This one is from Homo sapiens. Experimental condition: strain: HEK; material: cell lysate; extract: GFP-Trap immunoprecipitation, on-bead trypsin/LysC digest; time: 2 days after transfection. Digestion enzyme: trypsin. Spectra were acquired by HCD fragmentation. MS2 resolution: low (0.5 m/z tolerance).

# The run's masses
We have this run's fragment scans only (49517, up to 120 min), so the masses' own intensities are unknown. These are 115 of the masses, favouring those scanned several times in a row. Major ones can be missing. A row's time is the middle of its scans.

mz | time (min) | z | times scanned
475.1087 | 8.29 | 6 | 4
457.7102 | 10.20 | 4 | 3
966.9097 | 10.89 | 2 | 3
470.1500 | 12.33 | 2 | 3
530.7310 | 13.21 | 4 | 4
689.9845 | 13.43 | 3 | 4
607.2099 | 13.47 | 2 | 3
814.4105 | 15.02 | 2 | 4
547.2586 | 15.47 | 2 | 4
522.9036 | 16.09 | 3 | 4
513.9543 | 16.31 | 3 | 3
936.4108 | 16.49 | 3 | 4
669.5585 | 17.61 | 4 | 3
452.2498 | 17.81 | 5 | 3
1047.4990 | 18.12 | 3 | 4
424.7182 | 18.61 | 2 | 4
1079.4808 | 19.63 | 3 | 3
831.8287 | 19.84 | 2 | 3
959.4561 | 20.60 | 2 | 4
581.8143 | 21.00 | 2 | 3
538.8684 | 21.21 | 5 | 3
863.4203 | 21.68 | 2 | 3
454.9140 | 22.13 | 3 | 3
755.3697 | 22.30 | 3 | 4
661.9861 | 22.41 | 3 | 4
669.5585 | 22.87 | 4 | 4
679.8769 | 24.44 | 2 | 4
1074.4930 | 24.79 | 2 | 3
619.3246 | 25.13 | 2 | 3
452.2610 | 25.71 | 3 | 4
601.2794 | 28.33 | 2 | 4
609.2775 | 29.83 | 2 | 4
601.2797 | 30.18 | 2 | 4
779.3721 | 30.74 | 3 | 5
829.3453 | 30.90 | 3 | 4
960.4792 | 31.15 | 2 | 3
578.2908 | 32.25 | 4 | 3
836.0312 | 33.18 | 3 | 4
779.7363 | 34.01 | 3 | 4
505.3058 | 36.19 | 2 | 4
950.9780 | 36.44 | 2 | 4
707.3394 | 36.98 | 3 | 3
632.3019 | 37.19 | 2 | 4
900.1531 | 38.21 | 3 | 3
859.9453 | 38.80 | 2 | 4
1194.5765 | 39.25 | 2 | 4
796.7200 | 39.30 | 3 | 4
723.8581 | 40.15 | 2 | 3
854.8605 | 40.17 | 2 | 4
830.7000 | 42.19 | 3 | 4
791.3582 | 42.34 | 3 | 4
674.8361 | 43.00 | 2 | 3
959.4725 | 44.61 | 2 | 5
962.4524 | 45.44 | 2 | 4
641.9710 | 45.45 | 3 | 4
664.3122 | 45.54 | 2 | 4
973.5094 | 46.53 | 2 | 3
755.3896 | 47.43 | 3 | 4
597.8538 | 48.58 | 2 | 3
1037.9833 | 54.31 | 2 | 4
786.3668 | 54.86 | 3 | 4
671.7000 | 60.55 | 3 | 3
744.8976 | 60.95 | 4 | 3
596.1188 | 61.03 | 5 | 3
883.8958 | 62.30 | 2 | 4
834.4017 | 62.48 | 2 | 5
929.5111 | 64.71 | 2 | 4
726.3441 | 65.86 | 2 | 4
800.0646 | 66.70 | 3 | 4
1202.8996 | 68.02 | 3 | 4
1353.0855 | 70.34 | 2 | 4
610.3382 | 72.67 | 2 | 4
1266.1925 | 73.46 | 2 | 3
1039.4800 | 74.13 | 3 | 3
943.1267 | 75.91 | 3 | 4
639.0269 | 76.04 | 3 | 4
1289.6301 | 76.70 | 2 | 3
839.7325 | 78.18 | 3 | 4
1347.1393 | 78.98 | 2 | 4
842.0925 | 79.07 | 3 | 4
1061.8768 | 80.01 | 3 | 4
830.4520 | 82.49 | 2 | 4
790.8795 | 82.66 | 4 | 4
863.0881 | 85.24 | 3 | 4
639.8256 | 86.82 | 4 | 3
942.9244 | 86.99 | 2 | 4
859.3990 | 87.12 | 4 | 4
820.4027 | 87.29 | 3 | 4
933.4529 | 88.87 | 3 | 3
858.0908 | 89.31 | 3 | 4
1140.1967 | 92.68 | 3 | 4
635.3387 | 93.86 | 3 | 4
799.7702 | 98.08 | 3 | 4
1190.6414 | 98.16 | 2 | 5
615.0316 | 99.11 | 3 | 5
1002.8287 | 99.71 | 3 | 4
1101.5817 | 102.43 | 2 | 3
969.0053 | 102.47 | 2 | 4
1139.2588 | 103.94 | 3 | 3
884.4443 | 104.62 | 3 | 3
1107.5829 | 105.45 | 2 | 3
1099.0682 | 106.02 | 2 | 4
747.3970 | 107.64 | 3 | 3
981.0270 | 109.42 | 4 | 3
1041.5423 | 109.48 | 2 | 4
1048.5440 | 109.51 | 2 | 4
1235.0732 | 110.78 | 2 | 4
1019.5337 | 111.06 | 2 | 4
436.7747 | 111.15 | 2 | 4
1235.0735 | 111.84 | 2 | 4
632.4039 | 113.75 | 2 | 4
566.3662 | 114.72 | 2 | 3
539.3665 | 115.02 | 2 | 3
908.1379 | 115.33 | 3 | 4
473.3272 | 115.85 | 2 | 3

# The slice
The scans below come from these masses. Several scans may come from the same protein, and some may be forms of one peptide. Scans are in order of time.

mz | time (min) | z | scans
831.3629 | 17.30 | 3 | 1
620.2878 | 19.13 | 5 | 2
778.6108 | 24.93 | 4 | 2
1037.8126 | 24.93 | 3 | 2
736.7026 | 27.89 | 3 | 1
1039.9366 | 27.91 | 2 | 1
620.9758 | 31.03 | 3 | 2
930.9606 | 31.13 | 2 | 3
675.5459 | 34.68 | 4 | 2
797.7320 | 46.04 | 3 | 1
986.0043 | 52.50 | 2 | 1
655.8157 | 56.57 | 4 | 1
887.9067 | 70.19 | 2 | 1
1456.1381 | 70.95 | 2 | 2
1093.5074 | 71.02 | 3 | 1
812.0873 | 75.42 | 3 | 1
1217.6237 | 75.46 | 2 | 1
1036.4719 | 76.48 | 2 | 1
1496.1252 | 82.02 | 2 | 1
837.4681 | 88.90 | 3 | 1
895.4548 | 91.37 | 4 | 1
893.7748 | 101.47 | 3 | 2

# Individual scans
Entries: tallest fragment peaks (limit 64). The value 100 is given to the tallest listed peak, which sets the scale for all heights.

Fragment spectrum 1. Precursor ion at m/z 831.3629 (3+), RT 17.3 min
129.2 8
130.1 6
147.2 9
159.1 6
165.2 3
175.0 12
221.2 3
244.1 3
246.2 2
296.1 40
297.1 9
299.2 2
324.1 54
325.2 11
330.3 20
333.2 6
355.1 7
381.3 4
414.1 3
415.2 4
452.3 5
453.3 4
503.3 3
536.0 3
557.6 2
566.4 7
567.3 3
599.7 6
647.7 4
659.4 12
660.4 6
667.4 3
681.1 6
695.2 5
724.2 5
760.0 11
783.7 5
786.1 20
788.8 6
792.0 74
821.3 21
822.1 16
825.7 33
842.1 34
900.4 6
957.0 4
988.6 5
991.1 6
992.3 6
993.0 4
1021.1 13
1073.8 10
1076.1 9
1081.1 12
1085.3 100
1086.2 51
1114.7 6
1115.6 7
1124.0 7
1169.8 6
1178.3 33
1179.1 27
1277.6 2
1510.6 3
Interpreted peaks: y1 +R = 175.0, y5 = 659.4, y5++ = 330.3, y9++ = 566.4, y10++ +Y = 647.7, y14++ = 842.1, y17++ +GWD = 1021.1, y19++ +GA = 1085.3, y20++ +W = 1178.3, b2 +HW = 324.1, b3 +G = 381.3, b4 +A = 452.3, b6 +GW = 695.2, b11++ = 599.7, y3-H2O = 414.1, y3-NH3 = 415.2, y10-NH3 = 1277.6, y19-H2O++ = 1076.1, a2 = 296.1, precursor-H2O+++ = 825.7, Imm-W = 159.1, y5 iso1 = 660.4
Possible peptides:
1. HWGAGWDGGHHYPEMDARQER	secure
Protein: Cdc42 effector protein 1 (CDC42EP1, Q00587)

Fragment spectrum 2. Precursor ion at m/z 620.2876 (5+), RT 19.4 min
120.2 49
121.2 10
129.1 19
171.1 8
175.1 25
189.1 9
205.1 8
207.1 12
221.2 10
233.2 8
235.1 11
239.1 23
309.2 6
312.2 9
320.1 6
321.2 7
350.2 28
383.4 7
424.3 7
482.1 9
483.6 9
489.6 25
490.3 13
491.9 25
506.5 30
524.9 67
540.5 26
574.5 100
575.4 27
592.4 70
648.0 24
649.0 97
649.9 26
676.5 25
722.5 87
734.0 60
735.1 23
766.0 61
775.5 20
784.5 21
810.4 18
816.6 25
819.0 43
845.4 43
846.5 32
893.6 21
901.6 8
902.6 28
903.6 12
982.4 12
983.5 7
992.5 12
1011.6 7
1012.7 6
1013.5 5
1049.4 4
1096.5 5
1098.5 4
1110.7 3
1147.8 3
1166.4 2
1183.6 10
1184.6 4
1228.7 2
Interpreted peaks: y1 +R = 175.1, y2 +H = 312.2, y3++ +T = 207.1, y9 = 845.4, y10 +H = 982.4, y10++ = 491.9, y11 +N = 1096.5, y12 +S = 1183.6, y12++ = 592.4, y13++ +L = 649.0, y15++ +SF = 766.0, y16++ +T = 816.6, y18++ +GD = 902.6, b2 +HT = 239.1, b10++ = 524.9, b11 +V = 1147.8, b11++ = 574.5, b12++ +F = 648.0, b13++ +G = 676.5, b14++ +D = 734.0, b15++ +T = 784.5, b17++ +SF = 901.6, y12-NH3 = 1166.4, b2-H2O = 221.2, b15-H2O++ = 775.5, b19-H2O++ = 992.5, b20-H2O++ = 1049.4, y21+++ or y14++ = 722.5, b24+++ or b16-H2O++ = 819.0, Imm-F = 120.2, y10 iso1 = 983.5, y12 iso1 = 1184.6
Possible peptides:
1. HTMHVGRGGDVFGDTSFLSNHGGSSGSTHR	secure
Protein: Cdc42 effector protein 1 (CDC42EP1, Q00587)

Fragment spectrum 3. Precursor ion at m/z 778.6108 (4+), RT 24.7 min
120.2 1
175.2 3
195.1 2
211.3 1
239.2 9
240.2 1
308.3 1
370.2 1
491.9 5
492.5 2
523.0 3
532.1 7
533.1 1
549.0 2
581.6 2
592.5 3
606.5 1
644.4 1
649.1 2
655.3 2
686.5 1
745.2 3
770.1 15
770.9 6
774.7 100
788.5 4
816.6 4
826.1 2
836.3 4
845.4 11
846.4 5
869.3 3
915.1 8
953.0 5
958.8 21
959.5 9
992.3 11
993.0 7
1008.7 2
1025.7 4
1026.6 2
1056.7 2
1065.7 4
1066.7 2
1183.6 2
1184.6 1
Compared with scan 2, this peptide measures about 14.01 Da heavier. Shared peaks include that scan's b2, y1, y9, y10++ and y12++. Moved by the same mass, divided by the ion's charge: that scan's b10++ to 532.1, b11++ to 581.6.
Interpreted peaks: y1 +R = 175.2, y8 = 788.5, y9 +G = 845.4, y10++ +H = 491.9, y11++ +N = 549.0, y12++ +S = 592.5, y20++ = 1025.7, y25+++ = 836.3, y26+++ +V = 869.3, y27+++ +H = 915.1, y28+++ +M = 958.8, y29+++ +T = 992.3, b2 +HT = 239.2, b3 +M = 370.2, b10++ = 532.1, b11++ +V = 581.6, b19++ = 1008.7, b20++ +N = 1065.7, b16-H2O++ = 826.1, y9 iso1 = 846.4
Possible peptides:
1. HTMHVGR(me)GGDVFGDTSFLSNHGGSSGSTHR	favoured
Protein: Cdc42 effector protein 1 (CDC42EP1, Q00587), if the peptide is right

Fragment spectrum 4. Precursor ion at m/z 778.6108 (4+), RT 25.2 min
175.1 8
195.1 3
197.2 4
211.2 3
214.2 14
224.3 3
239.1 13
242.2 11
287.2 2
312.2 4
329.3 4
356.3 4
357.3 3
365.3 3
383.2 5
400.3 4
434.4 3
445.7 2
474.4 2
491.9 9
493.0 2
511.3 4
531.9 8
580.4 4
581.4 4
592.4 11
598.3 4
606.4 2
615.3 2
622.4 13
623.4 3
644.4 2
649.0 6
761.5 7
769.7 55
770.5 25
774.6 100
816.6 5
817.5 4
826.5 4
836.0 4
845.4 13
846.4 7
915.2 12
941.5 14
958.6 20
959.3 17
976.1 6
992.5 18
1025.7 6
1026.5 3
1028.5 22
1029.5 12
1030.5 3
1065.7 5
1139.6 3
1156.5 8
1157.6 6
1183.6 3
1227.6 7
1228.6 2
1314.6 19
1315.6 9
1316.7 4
Against scan 2, the neutral mass is about 14.01 Da heavier. Recurring here: that scan's b2, y1, y2, y9, y10++, y12, y12++ and y13++. Moved by the same mass, divided by the ion's charge: scan 2's b10++ to 531.9, b11++ to 581.4.
Interpreted peaks: y1 +R = 175.1, y2 +H = 312.2, y6 = 644.4, y9 +GGS = 845.4, y10++ +H = 491.9, y12 +SN = 1183.6, y12++ = 592.4, y13++ +L = 649.0, y19++ = 976.1, y20++ +V = 1025.7, y27+++ = 915.2, y28+++ +M = 958.6, y29+++ +T = 992.5, b2 +HT = 239.1, b5 +MHV = 606.4, b9++ = 474.4, b10++ +D = 531.9, b11++ +V = 581.4, b20++ = 1065.7, b22-H2O+++ = 769.7, a2 = 211.2, y9 iso1 = 846.4
Possible peptides:
1. HTMHVGR(me)GGDVFGDTSFLSNHGGSSGSTHR	probable
Protein: Cdc42 effector protein 1 (CDC42EP1, Q00587)

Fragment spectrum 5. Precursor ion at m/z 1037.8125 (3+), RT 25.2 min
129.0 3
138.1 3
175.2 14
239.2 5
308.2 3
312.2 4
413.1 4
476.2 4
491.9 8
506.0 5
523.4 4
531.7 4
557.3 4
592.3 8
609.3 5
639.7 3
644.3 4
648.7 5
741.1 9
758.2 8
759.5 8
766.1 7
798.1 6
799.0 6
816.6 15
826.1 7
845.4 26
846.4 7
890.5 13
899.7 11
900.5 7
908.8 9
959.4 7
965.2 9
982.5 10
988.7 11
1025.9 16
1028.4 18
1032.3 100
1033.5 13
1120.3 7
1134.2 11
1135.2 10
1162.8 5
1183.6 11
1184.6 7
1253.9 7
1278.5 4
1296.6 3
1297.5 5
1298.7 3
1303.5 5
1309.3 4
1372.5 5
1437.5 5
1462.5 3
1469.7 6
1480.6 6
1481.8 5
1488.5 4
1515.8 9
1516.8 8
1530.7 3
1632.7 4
Same neutral mass as scan 4, in a different charge state and at about the same time. Recurring here: scan 4's y1, y2, y6, y9, y10++, y12, y12++ and y20++.
Interpreted peaks: y1 +R = 175.2, y2 +H = 312.2, y3 +T = 413.1, y5 +GS = 557.3, y6 +S = 644.3, y9 +GGS = 845.4, y10 +H = 982.5, y10++ = 491.9, y12 +SN = 1183.6, y12++ = 592.3, y13 +L = 1296.6, y15 +SF = 1530.7, y15++ = 766.1, y16++ +T = 816.6, y20++ = 1025.9, y25++ = 1253.9, y26++ +V = 1303.5, y28++ +MH = 1437.5, b2 +HT = 239.2, b8 = 890.5, b10++ +GD = 531.7, b14 = 1480.6, b14++ = 741.1, b18++ = 965.2, b21++ +SNH = 1134.2, b22++ +G = 1162.8, b16-H2O++ = 826.1, b17-H2O++ = 899.7, b17++ or y27-H2O+++ = 908.8, y9 iso1 = 846.4, y12 iso1 = 1184.6, b14 iso1 = 1481.8
Possible peptides:
1. HTMHVGR(me)GGDVFGDTSFLSNHGGSSGSTHR	favoured
Protein: Cdc42 effector protein 1 (CDC42EP1, Q00587), if the peptide is right

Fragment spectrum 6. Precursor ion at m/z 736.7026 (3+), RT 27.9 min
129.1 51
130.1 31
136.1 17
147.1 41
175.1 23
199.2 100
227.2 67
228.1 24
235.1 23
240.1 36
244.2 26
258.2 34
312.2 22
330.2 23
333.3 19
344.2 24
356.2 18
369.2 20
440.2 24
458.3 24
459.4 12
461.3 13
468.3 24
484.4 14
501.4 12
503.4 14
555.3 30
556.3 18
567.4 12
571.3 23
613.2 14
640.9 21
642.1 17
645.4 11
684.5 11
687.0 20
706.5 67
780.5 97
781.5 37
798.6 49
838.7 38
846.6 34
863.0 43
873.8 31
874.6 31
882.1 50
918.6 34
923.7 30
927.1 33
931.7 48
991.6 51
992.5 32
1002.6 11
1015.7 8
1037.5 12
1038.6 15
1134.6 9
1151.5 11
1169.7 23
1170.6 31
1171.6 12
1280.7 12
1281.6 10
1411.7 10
Interpreted peaks: y1 +K = 147.1, y4 +PSH = 468.3, y5 +S = 555.3, y7 +PK = 780.5, y10 +QQD = 1151.5, y11 +E = 1280.7, y11++ = 640.9, y12 +M = 1411.7, y12++ = 706.5, y14++ +AL = 798.6, y15++ +E = 863.0, y16++ +Q = 927.1, y17++ +E = 991.6, b2 +LL = 227.2, b3 +E = 356.2, b4 +Q = 484.4, b5 +E = 613.2, b6 +A = 684.5, y1-H2O = 129.1, y10-NH3 = 1134.6, y10-H2O++ = 567.4, a2 = 199.2, y7 iso1 = 781.5, y11 iso1 = 1281.6
Possible peptides:
1. LLEQEALMEQQDPKSPSHK	secure
Protein: Formin-like protein 2 (FMNL2, Q96PY5)

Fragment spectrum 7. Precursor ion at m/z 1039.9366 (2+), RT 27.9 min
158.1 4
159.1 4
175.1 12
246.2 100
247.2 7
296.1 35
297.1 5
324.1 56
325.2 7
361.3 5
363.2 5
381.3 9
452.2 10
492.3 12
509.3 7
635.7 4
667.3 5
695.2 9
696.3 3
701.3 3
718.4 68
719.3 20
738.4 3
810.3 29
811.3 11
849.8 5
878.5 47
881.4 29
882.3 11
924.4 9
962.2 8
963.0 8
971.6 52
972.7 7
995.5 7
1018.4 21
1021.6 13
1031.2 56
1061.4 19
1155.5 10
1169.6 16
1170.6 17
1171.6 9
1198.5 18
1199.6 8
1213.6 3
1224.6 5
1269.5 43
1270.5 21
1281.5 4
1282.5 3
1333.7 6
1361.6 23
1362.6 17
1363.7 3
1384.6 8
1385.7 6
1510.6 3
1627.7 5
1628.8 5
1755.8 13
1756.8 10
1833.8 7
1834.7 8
Relative to scan 1, this peptide measures about 413.21 Da lighter. The peaks in common include scan 1's b2, b3, b4, b6 and y1. Moved by the same mass, divided by the ion's charge: scan 1's y5 to 246.2 (y2 here), y19++ to 878.5 (y16++ here), y20++ to 971.6 (y17++ here).
Interpreted peaks: y1 +R = 175.1, y2 +A = 246.2, y3 +D = 361.3, y4 +M = 492.3, y6 +PE = 718.4, y7 +Y = 881.4, y8 +H = 1018.4, y9 +H = 1155.5, y11 +GG = 1269.5, y12 +D = 1384.6, y14 +GW = 1627.7, y15++ +A = 849.8, y16 +G = 1755.8, y16++ = 878.5, y17++ +W = 971.6, b2 +HW = 324.1, b3 +G = 381.3, b4 +A = 452.2, b5 +G = 509.3, b6 +W = 695.2, b7 +D = 810.3, b9 +GG = 924.4, b10 +H = 1061.4, b11 +H = 1198.5, b12 +Y = 1361.6, b16 = 1833.8, y1-NH3 = 158.1, y6-NH3 = 701.3, b3-H2O = 363.2, a2 = 296.1, a6 = 667.3, a11 = 1170.6, a12 = 1333.7, precursor-H2O++ = 1031.2, b6 iso1 = 696.3, y6 iso1 = 719.3, b7 iso1 = 811.3, y7 iso1 = 882.3, b11 iso1 = 1199.6, y11 iso1 = 1270.5, b12 iso1 = 1362.6, y12 iso1 = 1385.7, y14 iso1 = 1628.8, y16 iso1 = 1756.8, b16 iso1 = 1834.7
Possible peptides:
1. HWGAGWDGGHHYPEMDAR	secure
Protein: Cdc42 effector protein 1 (CDC42EP1, Q00587)

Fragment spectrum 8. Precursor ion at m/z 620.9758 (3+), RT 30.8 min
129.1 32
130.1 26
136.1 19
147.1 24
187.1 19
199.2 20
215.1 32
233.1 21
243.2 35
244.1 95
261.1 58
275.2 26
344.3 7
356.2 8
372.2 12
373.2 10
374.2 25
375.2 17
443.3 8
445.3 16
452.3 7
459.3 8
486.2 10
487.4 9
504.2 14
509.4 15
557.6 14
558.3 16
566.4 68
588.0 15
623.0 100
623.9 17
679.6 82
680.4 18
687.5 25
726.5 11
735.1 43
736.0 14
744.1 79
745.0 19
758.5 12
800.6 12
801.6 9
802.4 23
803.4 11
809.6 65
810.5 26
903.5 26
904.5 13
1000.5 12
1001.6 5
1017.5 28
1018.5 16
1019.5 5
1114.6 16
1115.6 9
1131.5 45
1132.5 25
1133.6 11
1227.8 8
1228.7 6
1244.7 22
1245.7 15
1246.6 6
Interpreted peaks: y1 +K = 147.1, y2 +N = 261.1, y3 +I = 374.2, b3 +EEL = 372.2, b13++ = 744.1, y1-H2O = 129.1, y2-H2O = 243.2, y2-NH3 = 244.1, y3-H2O = 356.2, a3 = 344.3
Possible peptides:
1. EELQREGDCLDAKINK	probable
Protein: Coiled-coil domain-containing protein 39 (CCDC39, Q9UFE4)

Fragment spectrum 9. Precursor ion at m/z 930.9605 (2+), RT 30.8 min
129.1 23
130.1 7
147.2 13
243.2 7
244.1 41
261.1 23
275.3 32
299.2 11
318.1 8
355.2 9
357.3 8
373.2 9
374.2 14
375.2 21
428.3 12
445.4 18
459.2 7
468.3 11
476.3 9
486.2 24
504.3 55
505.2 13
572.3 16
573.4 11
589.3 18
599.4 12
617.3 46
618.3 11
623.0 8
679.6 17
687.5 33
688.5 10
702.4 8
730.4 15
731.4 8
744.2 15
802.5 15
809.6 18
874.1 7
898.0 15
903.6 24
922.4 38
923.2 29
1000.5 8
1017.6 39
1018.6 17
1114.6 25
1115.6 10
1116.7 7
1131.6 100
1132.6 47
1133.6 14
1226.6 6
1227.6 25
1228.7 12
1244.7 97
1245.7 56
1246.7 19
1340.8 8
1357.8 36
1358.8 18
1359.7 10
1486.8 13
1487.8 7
The same neutral mass as scan 8, at another charge and at about the same time. The peaks in common include that scan's y1, y2 and y3.
Interpreted peaks: y1 +K = 147.2, y2 +N = 261.1, y3 +I = 374.2, y1-H2O = 129.1, y2-H2O = 243.2, y2-NH3 = 244.1, y3-NH3 = 357.3, precursor-H2O++ = 922.4
Possible peptides:
1. EELQREGDCLDAKINK	probable
Protein: Coiled-coil domain-containing protein 39 (CCDC39, Q9UFE4)

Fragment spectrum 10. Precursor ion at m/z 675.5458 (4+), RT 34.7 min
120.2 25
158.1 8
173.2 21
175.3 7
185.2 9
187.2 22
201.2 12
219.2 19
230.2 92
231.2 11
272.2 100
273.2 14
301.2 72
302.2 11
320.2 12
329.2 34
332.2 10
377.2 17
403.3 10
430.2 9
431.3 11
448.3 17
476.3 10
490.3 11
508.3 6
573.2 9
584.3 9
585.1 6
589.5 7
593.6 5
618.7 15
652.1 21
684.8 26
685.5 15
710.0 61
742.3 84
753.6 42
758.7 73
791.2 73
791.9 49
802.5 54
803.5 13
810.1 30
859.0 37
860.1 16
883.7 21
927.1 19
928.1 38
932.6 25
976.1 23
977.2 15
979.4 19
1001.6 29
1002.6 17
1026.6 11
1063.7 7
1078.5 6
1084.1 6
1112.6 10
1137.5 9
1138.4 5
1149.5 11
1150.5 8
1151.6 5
Interpreted peaks: y1 +R = 175.3, y2 +P = 272.2, y15++ = 802.5, y16++ +L = 859.0, y16+++ = 573.2, y17++ +F = 932.6, y19++ +TS = 1026.6, y19+++ = 684.8, y20++ +D = 1084.1, y21++ +G = 1112.6, y21+++ = 742.3, y22+++ +F = 791.2, b3 +GGD = 230.2, b4 +V = 329.2, b5 +F = 476.3, y1-NH3 = 158.1, y12-H3PO4++ = 584.3, y14-H3PO4++ = 710.0, y15-H3PO4++ = 753.6, y17-H3PO4++ = 883.7, y17-H3PO4+++ = 589.5, y18-H3PO4++ = 927.1, y21-H3PO4++ = 1063.7, b11-H2O = 1078.5, y14++ or y22-H3PO4+++ = 758.7, Imm-F = 120.2
Possible peptides:
1. GGDVFGDTSFLSNHGGSSGSTHRS(ph)PR	uncertain
2. GGDVFGDTSFLSNHGGS(ph)SGSTHRSPR	outside chance
3. GGDVFGDTSFLSNHGGSS(ph)GSTHRSPR	outside chance
Positional isomers that this scan does not fully resolve.
Protein: Cdc42 effector protein 1 (CDC42EP1, Q00587)

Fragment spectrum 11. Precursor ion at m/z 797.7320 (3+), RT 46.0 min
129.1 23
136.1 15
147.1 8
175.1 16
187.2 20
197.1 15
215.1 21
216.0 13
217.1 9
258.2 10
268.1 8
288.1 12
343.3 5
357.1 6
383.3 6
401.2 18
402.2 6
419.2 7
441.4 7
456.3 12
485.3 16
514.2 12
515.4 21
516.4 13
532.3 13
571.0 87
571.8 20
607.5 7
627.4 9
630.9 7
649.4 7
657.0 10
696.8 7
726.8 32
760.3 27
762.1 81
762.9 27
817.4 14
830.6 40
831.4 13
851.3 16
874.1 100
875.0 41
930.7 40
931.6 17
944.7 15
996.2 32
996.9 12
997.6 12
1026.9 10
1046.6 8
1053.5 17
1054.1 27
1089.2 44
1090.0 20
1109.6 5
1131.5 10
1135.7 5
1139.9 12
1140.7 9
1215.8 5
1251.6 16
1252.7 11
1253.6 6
Interpreted peaks: y1 +R = 175.1, y9++ = 571.0, y11++ +GD = 657.0, y13++ +PL = 762.1, y14++ +H = 830.6, y15++ +S = 874.1, y16++ +I = 930.7, y17++ +M = 996.2, y18++ +D = 1053.5, y19++ +A = 1089.2, y19+++ = 726.8, y20++ +T = 1139.9, y20+++ = 760.3, b2 +LT = 215.1, b4 +AD = 401.2, b5 +M = 532.3, b12 = 1251.6, b2-H2O = 197.1, b3-H2O = 268.1, b4-H2O = 383.3, b5-H2O = 514.2, b6-H2O = 627.4, b8-H2O = 851.3, a2 = 187.2, a3 = 258.2, b4 iso1 = 402.2, b12 iso1 = 1252.7
Possible peptides:
1. LTADMISHPLGDFRHTMHVGR	secure
Protein: Cdc42 effector protein 1 (CDC42EP1, Q00587)

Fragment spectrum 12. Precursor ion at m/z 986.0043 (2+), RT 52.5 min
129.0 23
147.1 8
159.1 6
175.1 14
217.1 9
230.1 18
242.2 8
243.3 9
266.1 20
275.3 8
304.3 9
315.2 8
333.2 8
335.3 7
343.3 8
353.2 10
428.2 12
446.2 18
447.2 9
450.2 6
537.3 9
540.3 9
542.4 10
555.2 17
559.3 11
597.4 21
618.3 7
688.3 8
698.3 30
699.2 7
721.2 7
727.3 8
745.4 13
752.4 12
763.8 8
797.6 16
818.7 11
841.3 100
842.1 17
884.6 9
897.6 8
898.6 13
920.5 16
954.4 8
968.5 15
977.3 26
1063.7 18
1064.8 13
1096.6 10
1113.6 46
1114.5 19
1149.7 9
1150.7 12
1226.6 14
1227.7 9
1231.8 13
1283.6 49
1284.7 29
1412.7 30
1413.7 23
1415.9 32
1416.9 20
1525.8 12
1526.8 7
Interpreted peaks: y1 +R = 175.1, y2 +E = 304.3, y4 +HV = 540.3, y5 +G = 597.4, y6 +T = 698.3, y8 +TV = 898.6, y10 +QS = 1113.6, y11 +L = 1226.6, y12 +G = 1283.6, y13 +E = 1412.7, y14 +L = 1525.8, y14++ = 763.8, b2 +LC = 217.1, b4 +TQ = 446.2, b5 +L = 559.3, b6 +E = 688.3, b7 +G = 745.4, y10-NH3 = 1096.6, y17-H2O++ = 920.5, b4-H2O = 428.2, b5-NH3 = 542.4, b7-H2O = 727.3, b9-H2O or y9-NH3 = 968.5, precursor-H2O++ = 977.3, y6 iso1 = 699.2, y10 iso1 = 1114.5, y11 iso1 = 1227.7, y12 iso1 = 1284.7, y14 iso1 = 1526.8
Possible peptides:
1. LCTQLEGLQSTVTGHVER	probable
Protein: Enhancer of mRNA-decapping protein 4 (EDC4, Q6P2E9)

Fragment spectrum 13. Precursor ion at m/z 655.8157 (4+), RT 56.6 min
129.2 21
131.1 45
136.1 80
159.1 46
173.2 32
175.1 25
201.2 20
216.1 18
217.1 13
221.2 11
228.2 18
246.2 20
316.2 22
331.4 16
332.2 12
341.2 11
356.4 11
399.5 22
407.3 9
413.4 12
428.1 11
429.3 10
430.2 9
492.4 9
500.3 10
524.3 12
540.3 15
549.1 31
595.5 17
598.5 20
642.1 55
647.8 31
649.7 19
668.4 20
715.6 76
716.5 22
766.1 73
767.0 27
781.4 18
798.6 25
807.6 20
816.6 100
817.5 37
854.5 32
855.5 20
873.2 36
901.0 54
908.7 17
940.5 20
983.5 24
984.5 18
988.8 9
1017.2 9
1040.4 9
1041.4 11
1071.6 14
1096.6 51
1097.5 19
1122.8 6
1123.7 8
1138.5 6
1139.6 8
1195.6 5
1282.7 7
Interpreted peaks: y1 +R = 175.1, y4 +NNH = 540.3, y5 +K = 668.4, y7 +GE = 854.5, y8 +E = 983.5, y8++ = 492.4, y9 +L = 1096.6, y9++ = 549.1, y10 +V = 1195.6, y10++ = 598.5, y11 +S = 1282.7, y11++ = 642.1, y12++ +F = 715.6, y13++ +T = 766.1, y14++ +T = 816.6, y15++ +L = 873.2, y16++ +A = 908.7, y18++ +GC = 988.8, y19++ +G = 1017.2, b2 +SA = 159.1, b3 +S = 246.2, b21++ = 1041.4, y14-H2O++ = 807.6, b3-H2O = 228.2, b4-H2O = 341.2, a2 = 131.1, y7 iso1 = 855.5, y8 iso1 = 984.5, y9 iso1 = 1097.5
Possible peptides:
1. SASLDNGGCALTTFSVLEGEKNNHR	probable
Protein: Sterol O-acyltransferase 1 (SOAT1, P35610)

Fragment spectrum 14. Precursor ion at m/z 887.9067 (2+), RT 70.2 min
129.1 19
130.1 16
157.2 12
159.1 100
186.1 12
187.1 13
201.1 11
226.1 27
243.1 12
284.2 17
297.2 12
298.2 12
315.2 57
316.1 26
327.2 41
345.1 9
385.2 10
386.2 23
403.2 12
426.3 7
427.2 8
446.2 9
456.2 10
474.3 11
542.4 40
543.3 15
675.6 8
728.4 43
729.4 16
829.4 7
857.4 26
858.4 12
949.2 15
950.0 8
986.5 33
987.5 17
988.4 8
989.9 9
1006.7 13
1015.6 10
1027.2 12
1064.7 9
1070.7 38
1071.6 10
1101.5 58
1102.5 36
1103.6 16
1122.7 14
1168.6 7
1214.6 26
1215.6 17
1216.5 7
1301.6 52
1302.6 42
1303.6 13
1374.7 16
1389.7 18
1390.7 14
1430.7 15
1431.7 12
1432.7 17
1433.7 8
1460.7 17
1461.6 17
Interpreted peaks: y3 +PQA = 315.2, y4 +A = 386.2, y5 +R = 542.4, y6 +W = 728.4, y7 +E = 857.4, y8 +E = 986.5, y9 +D = 1101.5, y10 +L = 1214.6, y11 +S = 1301.6, y12 +E = 1430.7, b3 +ASW = 345.1, b4 +E = 474.3, b11 = 1389.7, b12 +A = 1460.7, y2-NH3 = 201.1, y3-H2O = 297.2, y3-NH3 = 298.2, b3-H2O = 327.2, b4-H2O = 456.2, a4 = 446.2, a12 = 1432.7, y6 iso1 = 729.4, y7 iso1 = 858.4, y8 iso1 = 987.5, y9 iso1 = 1102.5, y11 iso1 = 1302.6, b11 iso1 = 1390.7, y12 iso1 = 1431.7, b12 iso1 = 1461.6
Possible peptides:
1. ASWESLDEEWRAPQA	secure
Protein: Cdc42 effector protein 1 (CDC42EP1, Q00587)

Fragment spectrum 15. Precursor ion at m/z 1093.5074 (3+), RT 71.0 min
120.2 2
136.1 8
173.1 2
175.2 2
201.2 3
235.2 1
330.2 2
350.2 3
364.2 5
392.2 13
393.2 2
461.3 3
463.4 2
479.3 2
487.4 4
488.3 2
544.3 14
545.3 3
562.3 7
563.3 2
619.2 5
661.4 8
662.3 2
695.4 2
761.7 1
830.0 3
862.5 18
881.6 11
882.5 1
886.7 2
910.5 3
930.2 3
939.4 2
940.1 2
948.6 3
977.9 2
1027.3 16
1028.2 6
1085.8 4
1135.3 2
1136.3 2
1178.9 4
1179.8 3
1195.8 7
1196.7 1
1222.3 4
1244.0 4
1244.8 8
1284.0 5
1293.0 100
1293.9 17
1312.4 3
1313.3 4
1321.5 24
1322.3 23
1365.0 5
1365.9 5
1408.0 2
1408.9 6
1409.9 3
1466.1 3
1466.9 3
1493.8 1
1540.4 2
Interpreted peaks: y17++ = 930.2, y19++ +GH = 1027.3, y21++ +TD = 1135.3, y22++ +S = 1178.9, y23++ +S = 1222.3, y25++ +PT = 1321.5, y26++ +S = 1365.0, y27+++ +S = 939.4, b2 +LS = 201.2, Imm-F = 120.2, Imm-Y = 136.1
Possible peptides:
1. LSFDSSPTSSTDGHSSYGLDSGFCTISRLPR selected as M+1	outside chance
Protein: Cdc42 effector protein 1 (CDC42EP1, Q00587), if the peptide is right

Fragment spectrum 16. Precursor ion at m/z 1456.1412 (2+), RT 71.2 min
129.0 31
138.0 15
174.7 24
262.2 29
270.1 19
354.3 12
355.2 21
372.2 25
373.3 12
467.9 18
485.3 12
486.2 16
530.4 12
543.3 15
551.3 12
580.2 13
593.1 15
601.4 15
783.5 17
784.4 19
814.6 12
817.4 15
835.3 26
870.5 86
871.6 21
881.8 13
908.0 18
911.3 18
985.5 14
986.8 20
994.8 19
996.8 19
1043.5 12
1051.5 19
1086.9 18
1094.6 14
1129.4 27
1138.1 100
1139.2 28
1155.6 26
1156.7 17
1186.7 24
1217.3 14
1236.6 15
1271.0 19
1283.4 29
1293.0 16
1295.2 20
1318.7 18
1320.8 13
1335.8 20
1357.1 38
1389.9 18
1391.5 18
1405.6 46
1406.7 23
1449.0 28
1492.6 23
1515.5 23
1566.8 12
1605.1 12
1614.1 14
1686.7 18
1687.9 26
Interpreted peaks: y2 +SR = 262.2, y7 = 783.5, y8 +S = 870.5, y9 +D = 985.5, y11 +GL = 1155.6, y12 +Y = 1318.7, y13 +S = 1405.6, y14 +S = 1492.6, y16 +GH = 1686.7, y22++ = 1138.1, b8 = 835.3, b8-H2O = 817.4, y8 iso1 = 871.6, y11 iso1 = 1156.7, y13 iso1 = 1406.7
Possible peptides:
1. LSFDSSPTSSTDGHSSYGLDSGFCTISR	probable
Protein: Cdc42 effector protein 1 (CDC42EP1, Q00587)

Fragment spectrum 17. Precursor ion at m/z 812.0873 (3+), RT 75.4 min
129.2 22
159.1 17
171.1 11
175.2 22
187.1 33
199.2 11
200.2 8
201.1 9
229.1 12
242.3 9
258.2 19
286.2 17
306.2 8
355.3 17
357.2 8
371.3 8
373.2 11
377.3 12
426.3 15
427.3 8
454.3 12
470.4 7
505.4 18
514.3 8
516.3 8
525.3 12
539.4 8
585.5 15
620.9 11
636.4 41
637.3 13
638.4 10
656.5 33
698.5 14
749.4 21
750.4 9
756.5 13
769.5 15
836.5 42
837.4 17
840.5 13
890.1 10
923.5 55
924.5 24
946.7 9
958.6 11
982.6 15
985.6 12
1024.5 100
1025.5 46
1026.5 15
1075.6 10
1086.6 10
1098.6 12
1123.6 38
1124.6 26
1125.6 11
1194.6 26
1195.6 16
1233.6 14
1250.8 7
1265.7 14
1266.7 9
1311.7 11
Interpreted peaks: y1 +R = 175.2, y2 +M = 306.2, y3 +A = 377.3, y4 +Q = 505.4, y5 +M = 636.4, y6 +I = 749.4, y7 +S = 836.5, y8 +S = 923.5, y9 +T = 1024.5, y10 +V = 1123.6, y11 +A = 1194.6, y12 +A = 1265.7, y16++ = 890.1, y17++ +L = 946.7, b2 +GE = 187.1, b3 +V = 286.2, b4 +S = 373.2, b11++ = 585.5, b12++ +A = 620.9, b13 +A = 1311.7, b13++ = 656.5, b4-H2O = 355.3, b5-H2O = 454.3, b6-H2O = 525.3, a2 = 159.1, a3 = 258.2, b15++ or a8 = 756.5, y5 iso1 = 637.3, y6 iso1 = 750.4, y7 iso1 = 837.4, y8 iso1 = 924.5, y9 iso1 = 1025.5, y11 iso1 = 1195.6, y12 iso1 = 1266.7
Possible peptides:
1. GEVSVALKEQQAAVTSSIMQAMR	secure
Protein: Enhancer of mRNA-decapping protein 4 (EDC4, Q6P2E9)

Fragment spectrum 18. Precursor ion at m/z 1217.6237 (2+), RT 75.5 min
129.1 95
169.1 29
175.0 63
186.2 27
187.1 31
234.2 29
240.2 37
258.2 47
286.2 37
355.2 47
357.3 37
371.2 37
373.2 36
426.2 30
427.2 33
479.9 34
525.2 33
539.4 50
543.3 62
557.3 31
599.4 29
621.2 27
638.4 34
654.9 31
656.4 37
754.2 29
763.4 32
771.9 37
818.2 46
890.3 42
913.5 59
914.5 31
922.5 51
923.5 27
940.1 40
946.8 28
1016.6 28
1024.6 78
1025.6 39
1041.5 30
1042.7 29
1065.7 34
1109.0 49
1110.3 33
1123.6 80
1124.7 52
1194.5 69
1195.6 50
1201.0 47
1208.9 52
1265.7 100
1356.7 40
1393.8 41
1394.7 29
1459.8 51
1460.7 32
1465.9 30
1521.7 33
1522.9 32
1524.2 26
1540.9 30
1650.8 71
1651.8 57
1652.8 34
The same neutral mass as scan 17, at another charge and at about the same time. The peaks in common include scan 17's b12++, y1, y9, y10, y11, y12, y16++ and y17++.
Interpreted peaks: y1 +R = 175.0, y9 = 1024.6, y10 +V = 1123.6, y11 +A = 1194.5, y12 +A = 1265.7, y13 +Q = 1393.8, y14 +Q = 1521.7, y15 +E = 1650.8, y16++ +K = 890.3, y17++ +L = 946.8, b2 +GE = 187.1, b3 +V = 286.2, b4 +S = 373.2, b6 +VA = 543.3, b7 +L = 656.4, b9 +KE = 913.5, b10 +Q = 1041.5, b12++ +QA = 621.2, b2-H2O = 169.1, b4-H2O = 355.2, b6-H2O = 525.2, b7-H2O = 638.4, a3 = 258.2, precursor-H2O++ = 1208.9, b9 iso1 = 914.5, y9 iso1 = 1025.6, y10 iso1 = 1124.7, y11 iso1 = 1195.6, y13 iso1 = 1394.7, y14 iso1 = 1522.9, y15 iso1 = 1651.8
Possible peptides:
1. GEVSVALKEQQAAVTSSIMQAMR	secure
Protein: Enhancer of mRNA-decapping protein 4 (EDC4, Q6P2E9)

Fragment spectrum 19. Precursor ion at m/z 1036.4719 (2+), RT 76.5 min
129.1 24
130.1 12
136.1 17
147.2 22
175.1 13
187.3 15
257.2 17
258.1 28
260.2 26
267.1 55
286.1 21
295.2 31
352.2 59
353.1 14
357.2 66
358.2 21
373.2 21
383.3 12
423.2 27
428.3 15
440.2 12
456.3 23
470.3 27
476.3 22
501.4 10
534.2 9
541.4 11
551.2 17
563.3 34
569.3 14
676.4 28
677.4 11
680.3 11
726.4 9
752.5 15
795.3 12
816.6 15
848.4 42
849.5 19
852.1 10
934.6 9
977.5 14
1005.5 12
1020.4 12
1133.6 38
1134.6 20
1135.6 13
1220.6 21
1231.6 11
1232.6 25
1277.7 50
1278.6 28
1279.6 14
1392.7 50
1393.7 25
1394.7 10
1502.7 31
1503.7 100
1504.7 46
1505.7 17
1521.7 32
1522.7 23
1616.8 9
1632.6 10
Interpreted peaks: y1 +K = 147.2, y2 +L = 260.2, y3 +I = 373.2, y4 +C = 476.3, y5 +S = 563.3, y6 +L = 676.4, y8 +GD = 848.4, y9 +E = 977.5, y11 +VG = 1133.6, y12 +S = 1220.6, y13 +G = 1277.7, y14 +D = 1392.7, y15 +E = 1521.7, b2 +MY = 295.2, b3 +G = 352.2, b4 +A = 423.2, b5 +Q = 551.2, b6 +E = 680.3, b7 +D = 795.3, y1-H2O = 129.1, y15-H2O++ = 752.5, y16-H2O++ = 816.6, b5-NH3 = 534.2, b10-H2O = 1020.4, a2 = 267.1, Imm-Y = 136.1, b3 iso1 = 353.1, y6 iso1 = 677.4, y8 iso1 = 849.5, y11 iso1 = 1134.6, y13 iso1 = 1278.6, y14 iso1 = 1393.7, y15 iso1 = 1522.7
Possible peptides:
1. MYGAQEDGSVGEGDLSCILK	probable
Protein: Lysophosphatidylcholine acyltransferase 1 (LPCAT1, Q8NF37)

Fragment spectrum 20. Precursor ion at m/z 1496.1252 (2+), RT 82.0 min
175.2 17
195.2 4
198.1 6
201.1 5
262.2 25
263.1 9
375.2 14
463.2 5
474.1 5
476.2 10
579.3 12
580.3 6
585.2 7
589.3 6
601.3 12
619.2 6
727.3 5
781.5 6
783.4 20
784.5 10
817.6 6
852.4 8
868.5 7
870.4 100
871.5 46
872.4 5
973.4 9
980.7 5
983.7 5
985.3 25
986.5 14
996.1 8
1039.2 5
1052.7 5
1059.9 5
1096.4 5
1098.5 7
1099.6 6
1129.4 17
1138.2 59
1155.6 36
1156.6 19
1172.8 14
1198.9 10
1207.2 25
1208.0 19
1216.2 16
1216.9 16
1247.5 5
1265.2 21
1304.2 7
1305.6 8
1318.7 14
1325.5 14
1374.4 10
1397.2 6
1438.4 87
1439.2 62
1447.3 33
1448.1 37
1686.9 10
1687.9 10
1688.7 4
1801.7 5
Interpreted peaks: y1 +R = 175.2, y2 +S = 262.2, y3 +I = 375.2, y4 +T = 476.2, y5 +C = 579.3, y7 +GF = 783.4, y8 +S = 870.4, y9 +D = 985.3, y10 +L = 1098.5, y11 +G = 1155.6, y12 +Y = 1318.7, y16 = 1686.9, y17 +D = 1801.7, y20++ +SST = 1039.2, y22++ +PT = 1138.2, y24++ +SS[+79.9663] = 1265.2, b2 +LS = 201.1, b4 +FD = 463.2, b12 = 1305.6, b23++ = 1207.2, y8-H2O = 852.4, y23-H3PO4++ = 1172.8, y24-H3PO4++ = 1216.2, b6-H3PO4 = 619.2, b8-H3PO4 = 817.6, precursor-H3PO4++ = 1447.3, y5 iso1 = 580.3, y7 iso1 = 784.5, y8 iso1 = 871.5, y9 iso1 = 986.5, y10 iso1 = 1099.6, y11 iso1 = 1156.6, y16 iso1 = 1687.9
Possible peptides:
1. LSFDSS[+79.9663]PTSSTDGHSSYGLDSGFCTISR	uncertain
2. LSFDSSPTSS[+79.9663]TDGHSSYGLDSGFCTISR	outside chance
3. LSFDSSPT[+79.9663]SSTDGHSSYGLDSGFCTISR	outside chance
4. LSFDSSPTSST[+79.9663]DGHSSYGLDSGFCTISR	outside chance
Positional isomers that this scan does not fully resolve.
Protein: Cdc42 effector protein 1 (CDC42EP1, Q00587), if the peptide is right

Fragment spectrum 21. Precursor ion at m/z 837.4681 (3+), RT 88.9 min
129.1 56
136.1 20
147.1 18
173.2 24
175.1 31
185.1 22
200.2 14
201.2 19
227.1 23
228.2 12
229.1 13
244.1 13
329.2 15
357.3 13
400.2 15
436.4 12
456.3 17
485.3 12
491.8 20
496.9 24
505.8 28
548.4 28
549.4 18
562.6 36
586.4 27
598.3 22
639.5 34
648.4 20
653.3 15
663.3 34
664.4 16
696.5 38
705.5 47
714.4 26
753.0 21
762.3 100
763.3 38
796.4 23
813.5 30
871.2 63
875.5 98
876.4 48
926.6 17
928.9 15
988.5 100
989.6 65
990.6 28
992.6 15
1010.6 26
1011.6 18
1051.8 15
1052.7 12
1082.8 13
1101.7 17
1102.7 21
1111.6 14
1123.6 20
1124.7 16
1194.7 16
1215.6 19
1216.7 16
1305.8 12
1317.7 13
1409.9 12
Interpreted peaks: y1 +R = 175.1, y4 +EIM = 548.4, y5 +D = 663.3, y7 +LV = 875.5, y8 +L = 988.5, y9 +I = 1101.7, y10 +N = 1215.6, y19+++ = 714.4, b2++ +KQ = 129.1, b8++ = 456.3, b9 +V = 1010.6, b9++ = 505.8, b10 +I = 1123.6, b10++ = 562.6, b11 +A = 1194.7, b11++ = 598.3, b12++ +T = 648.4, b13 +N = 1409.9, b13++ = 705.5, b9-H2O = 992.6, b12-H2O++ = 639.5, b13-H2O++ = 696.5, b14-H2O++ = 753.0, a2 = 229.1, y6 or b14++ = 762.3, y5 iso1 = 664.4, y7 iso1 = 876.4, y8 iso1 = 989.6, b9 iso1 = 1011.6, b10 iso1 = 1124.7, y10 iso1 = 1216.7
Possible peptides:
1. KQLLHSCTVIATNILLVDEIMR	probable
Protein: T-complex protein 1 subunit zeta (CCT6A, P40227) (or a close relative)

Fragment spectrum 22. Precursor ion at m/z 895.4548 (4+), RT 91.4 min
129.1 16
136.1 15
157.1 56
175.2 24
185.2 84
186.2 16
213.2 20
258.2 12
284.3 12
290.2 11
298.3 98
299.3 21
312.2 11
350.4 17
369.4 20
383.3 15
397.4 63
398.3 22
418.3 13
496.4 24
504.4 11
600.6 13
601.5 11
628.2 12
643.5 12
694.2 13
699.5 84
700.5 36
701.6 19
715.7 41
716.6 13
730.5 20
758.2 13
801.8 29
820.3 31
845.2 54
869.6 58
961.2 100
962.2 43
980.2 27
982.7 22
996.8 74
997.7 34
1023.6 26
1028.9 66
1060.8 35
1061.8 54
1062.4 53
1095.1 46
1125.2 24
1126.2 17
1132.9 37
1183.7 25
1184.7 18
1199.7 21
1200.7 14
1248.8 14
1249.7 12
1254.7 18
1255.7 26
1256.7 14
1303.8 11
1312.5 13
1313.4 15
Interpreted peaks: y1 +R = 175.2, y2 +D = 290.2, y3 +K = 418.3, y6 +PAL = 699.5, y6++ = 350.4, y8 +GL = 869.6, y9 +L = 982.7, y11 +NS = 1183.7, y12 +A = 1254.7, y12++ = 628.2, y14++ +EM = 758.2, y15++ +S = 801.8, y16++ +S = 845.2, y18++ +MT = 961.2, y19++ +A = 996.8, y20++ +Q = 1060.8, y21++ +E = 1125.2, y24++ +QDM = 1312.5, y28+++ = 1028.9, y29+++ +V = 1061.8, b2 +AI = 185.2, b3 +L = 298.3, b4 +V = 397.4, b5 +V = 496.4, b6 +F = 643.5, b11 = 1199.7, b11++ = 600.6, b13++ +ME = 730.5, b23++ = 1255.7, a4 = 369.4, a2 or y1-H2O = 157.1, b4 iso1 = 398.3, y6 iso1 = 700.5, y11 iso1 = 1184.7, b11 iso1 = 1200.7
Possible peptides:
1. AILVVFANKQDMEQAMTSSEMANSLGLPALKDR	secure
Protein: ADP-ribosylation factor-like protein 1 (ARL1, P40616)

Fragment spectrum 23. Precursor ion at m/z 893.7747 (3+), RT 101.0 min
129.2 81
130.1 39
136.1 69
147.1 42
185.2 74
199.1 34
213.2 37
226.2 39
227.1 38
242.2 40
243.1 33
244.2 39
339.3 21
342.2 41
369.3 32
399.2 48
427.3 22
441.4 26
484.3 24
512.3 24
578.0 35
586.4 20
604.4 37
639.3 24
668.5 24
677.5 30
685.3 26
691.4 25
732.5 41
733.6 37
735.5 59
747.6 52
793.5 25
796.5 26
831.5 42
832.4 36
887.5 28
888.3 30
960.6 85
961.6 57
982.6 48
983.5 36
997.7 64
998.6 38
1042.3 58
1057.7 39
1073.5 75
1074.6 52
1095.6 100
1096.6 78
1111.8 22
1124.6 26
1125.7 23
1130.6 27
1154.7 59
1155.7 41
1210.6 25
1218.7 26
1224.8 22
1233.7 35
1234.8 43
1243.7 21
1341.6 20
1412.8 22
Interpreted peaks: y1 +K = 147.1, y3 +FF = 441.4, y4 +Y = 604.4, y5 +Q = 732.5, y6 +V = 831.5, y7 +E = 960.6, y8 +L = 1073.5, y10 +GL = 1243.7, b2 +IQ = 242.2, b4 +NA = 427.3, b9 = 982.6, b10 +L = 1095.6, b14++ = 747.6, y1-H2O = 129.2, y4-H2O = 586.4, y21-H2O++ = 1210.6, b3-NH3 = 339.3, Imm-Y = 136.1, y7 iso1 = 961.6, b9 iso1 = 983.5, y8 iso1 = 1074.6, b10 iso1 = 1096.6
Possible peptides:
1. IQNAVHCTDLPEDGLLEVQYFFK	probable
Protein: Nucleoside diphosphate kinase homolog 7 (NME7, Q9Y5B8)

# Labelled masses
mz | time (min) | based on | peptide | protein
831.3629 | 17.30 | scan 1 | HWGAGWDGGHHYPEMDARQER | CDC42EP1
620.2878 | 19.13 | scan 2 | HTMHVGRGGDVFGDTSFLSNHGGSSGSTHR | CDC42EP1
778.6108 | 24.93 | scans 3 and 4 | HTMHVGR(me)GGDVFGDTSFLSNHGGSSGSTHR | CDC42EP1
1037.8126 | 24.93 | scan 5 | HTMHVGR(me)GGDVFGDTSFLSNHGGSSGSTHR (uncertain) | CDC42EP1, if the peptide is right
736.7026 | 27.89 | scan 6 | LLEQEALMEQQDPKSPSHK | FMNL2
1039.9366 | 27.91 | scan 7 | HWGAGWDGGHHYPEMDAR | CDC42EP1
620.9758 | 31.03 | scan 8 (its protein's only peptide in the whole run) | EELQREGDCLDAKINK | CCDC39 (rests on one peptide)
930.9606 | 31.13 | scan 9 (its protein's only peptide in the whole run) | EELQREGDCLDAKINK | CCDC39 (rests on one peptide)
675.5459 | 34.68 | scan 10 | GGDVFGDTSFLSNHGGSSGSTHRS(ph)PR (site uncertain) | CDC42EP1
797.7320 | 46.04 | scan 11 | LTADMISHPLGDFRHTMHVGR | CDC42EP1
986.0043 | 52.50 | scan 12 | LCTQLEGLQSTVTGHVER | EDC4
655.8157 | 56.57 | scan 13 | SASLDNGGCALTTFSVLEGEKNNHR | SOAT1
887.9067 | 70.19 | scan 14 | ASWESLDEEWRAPQA | CDC42EP1
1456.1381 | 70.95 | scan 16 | LSFDSSPTSSTDGHSSYGLDSGFCTISR | CDC42EP1
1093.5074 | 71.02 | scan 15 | LSFDSSPTSSTDGHSSYGLDSGFCTISRLPR selected as M+1 (only a guess) | CDC42EP1, if the peptide is right
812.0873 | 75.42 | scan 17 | GEVSVALKEQQAAVTSSIMQAMR | EDC4
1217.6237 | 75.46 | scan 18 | GEVSVALKEQQAAVTSSIMQAMR | EDC4
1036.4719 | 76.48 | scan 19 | MYGAQEDGSVGEGDLSCILK | LPCAT1
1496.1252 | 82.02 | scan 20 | LSFDSS[+79.9663]PTSSTDGHSSYGLDSGFCTISR (only a guess) | CDC42EP1, if the peptide is right
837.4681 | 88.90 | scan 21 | KQLLHSCTVIATNILLVDEIMR | CCT6A (or a close relative)
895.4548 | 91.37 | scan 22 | AILVVFANKQDMEQAMTSSEMANSLGLPALKDR | ARL1
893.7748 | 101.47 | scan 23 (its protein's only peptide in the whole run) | IQNAVHCTDLPEDGLLEVQYFFK | NME7 (rests on one peptide)

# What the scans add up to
- Scans 1, 2, 4, 7, 10, 11, 14 and 16: 7 peptides of Cdc42 effector protein 1 (CDC42EP1, Q00587). These scans cover residues 33-79, 138-165, 320-340 and 349-363 of its 391 residues. Scans 3, 5, 15 and 20 may belong here too.
- Scans 12, 17 and 18: 2 peptides of Enhancer of mRNA-decapping protein 4 (EDC4, Q6P2E9). These scans cover residues 975-992 and 1225-1247 of its 1401 residues.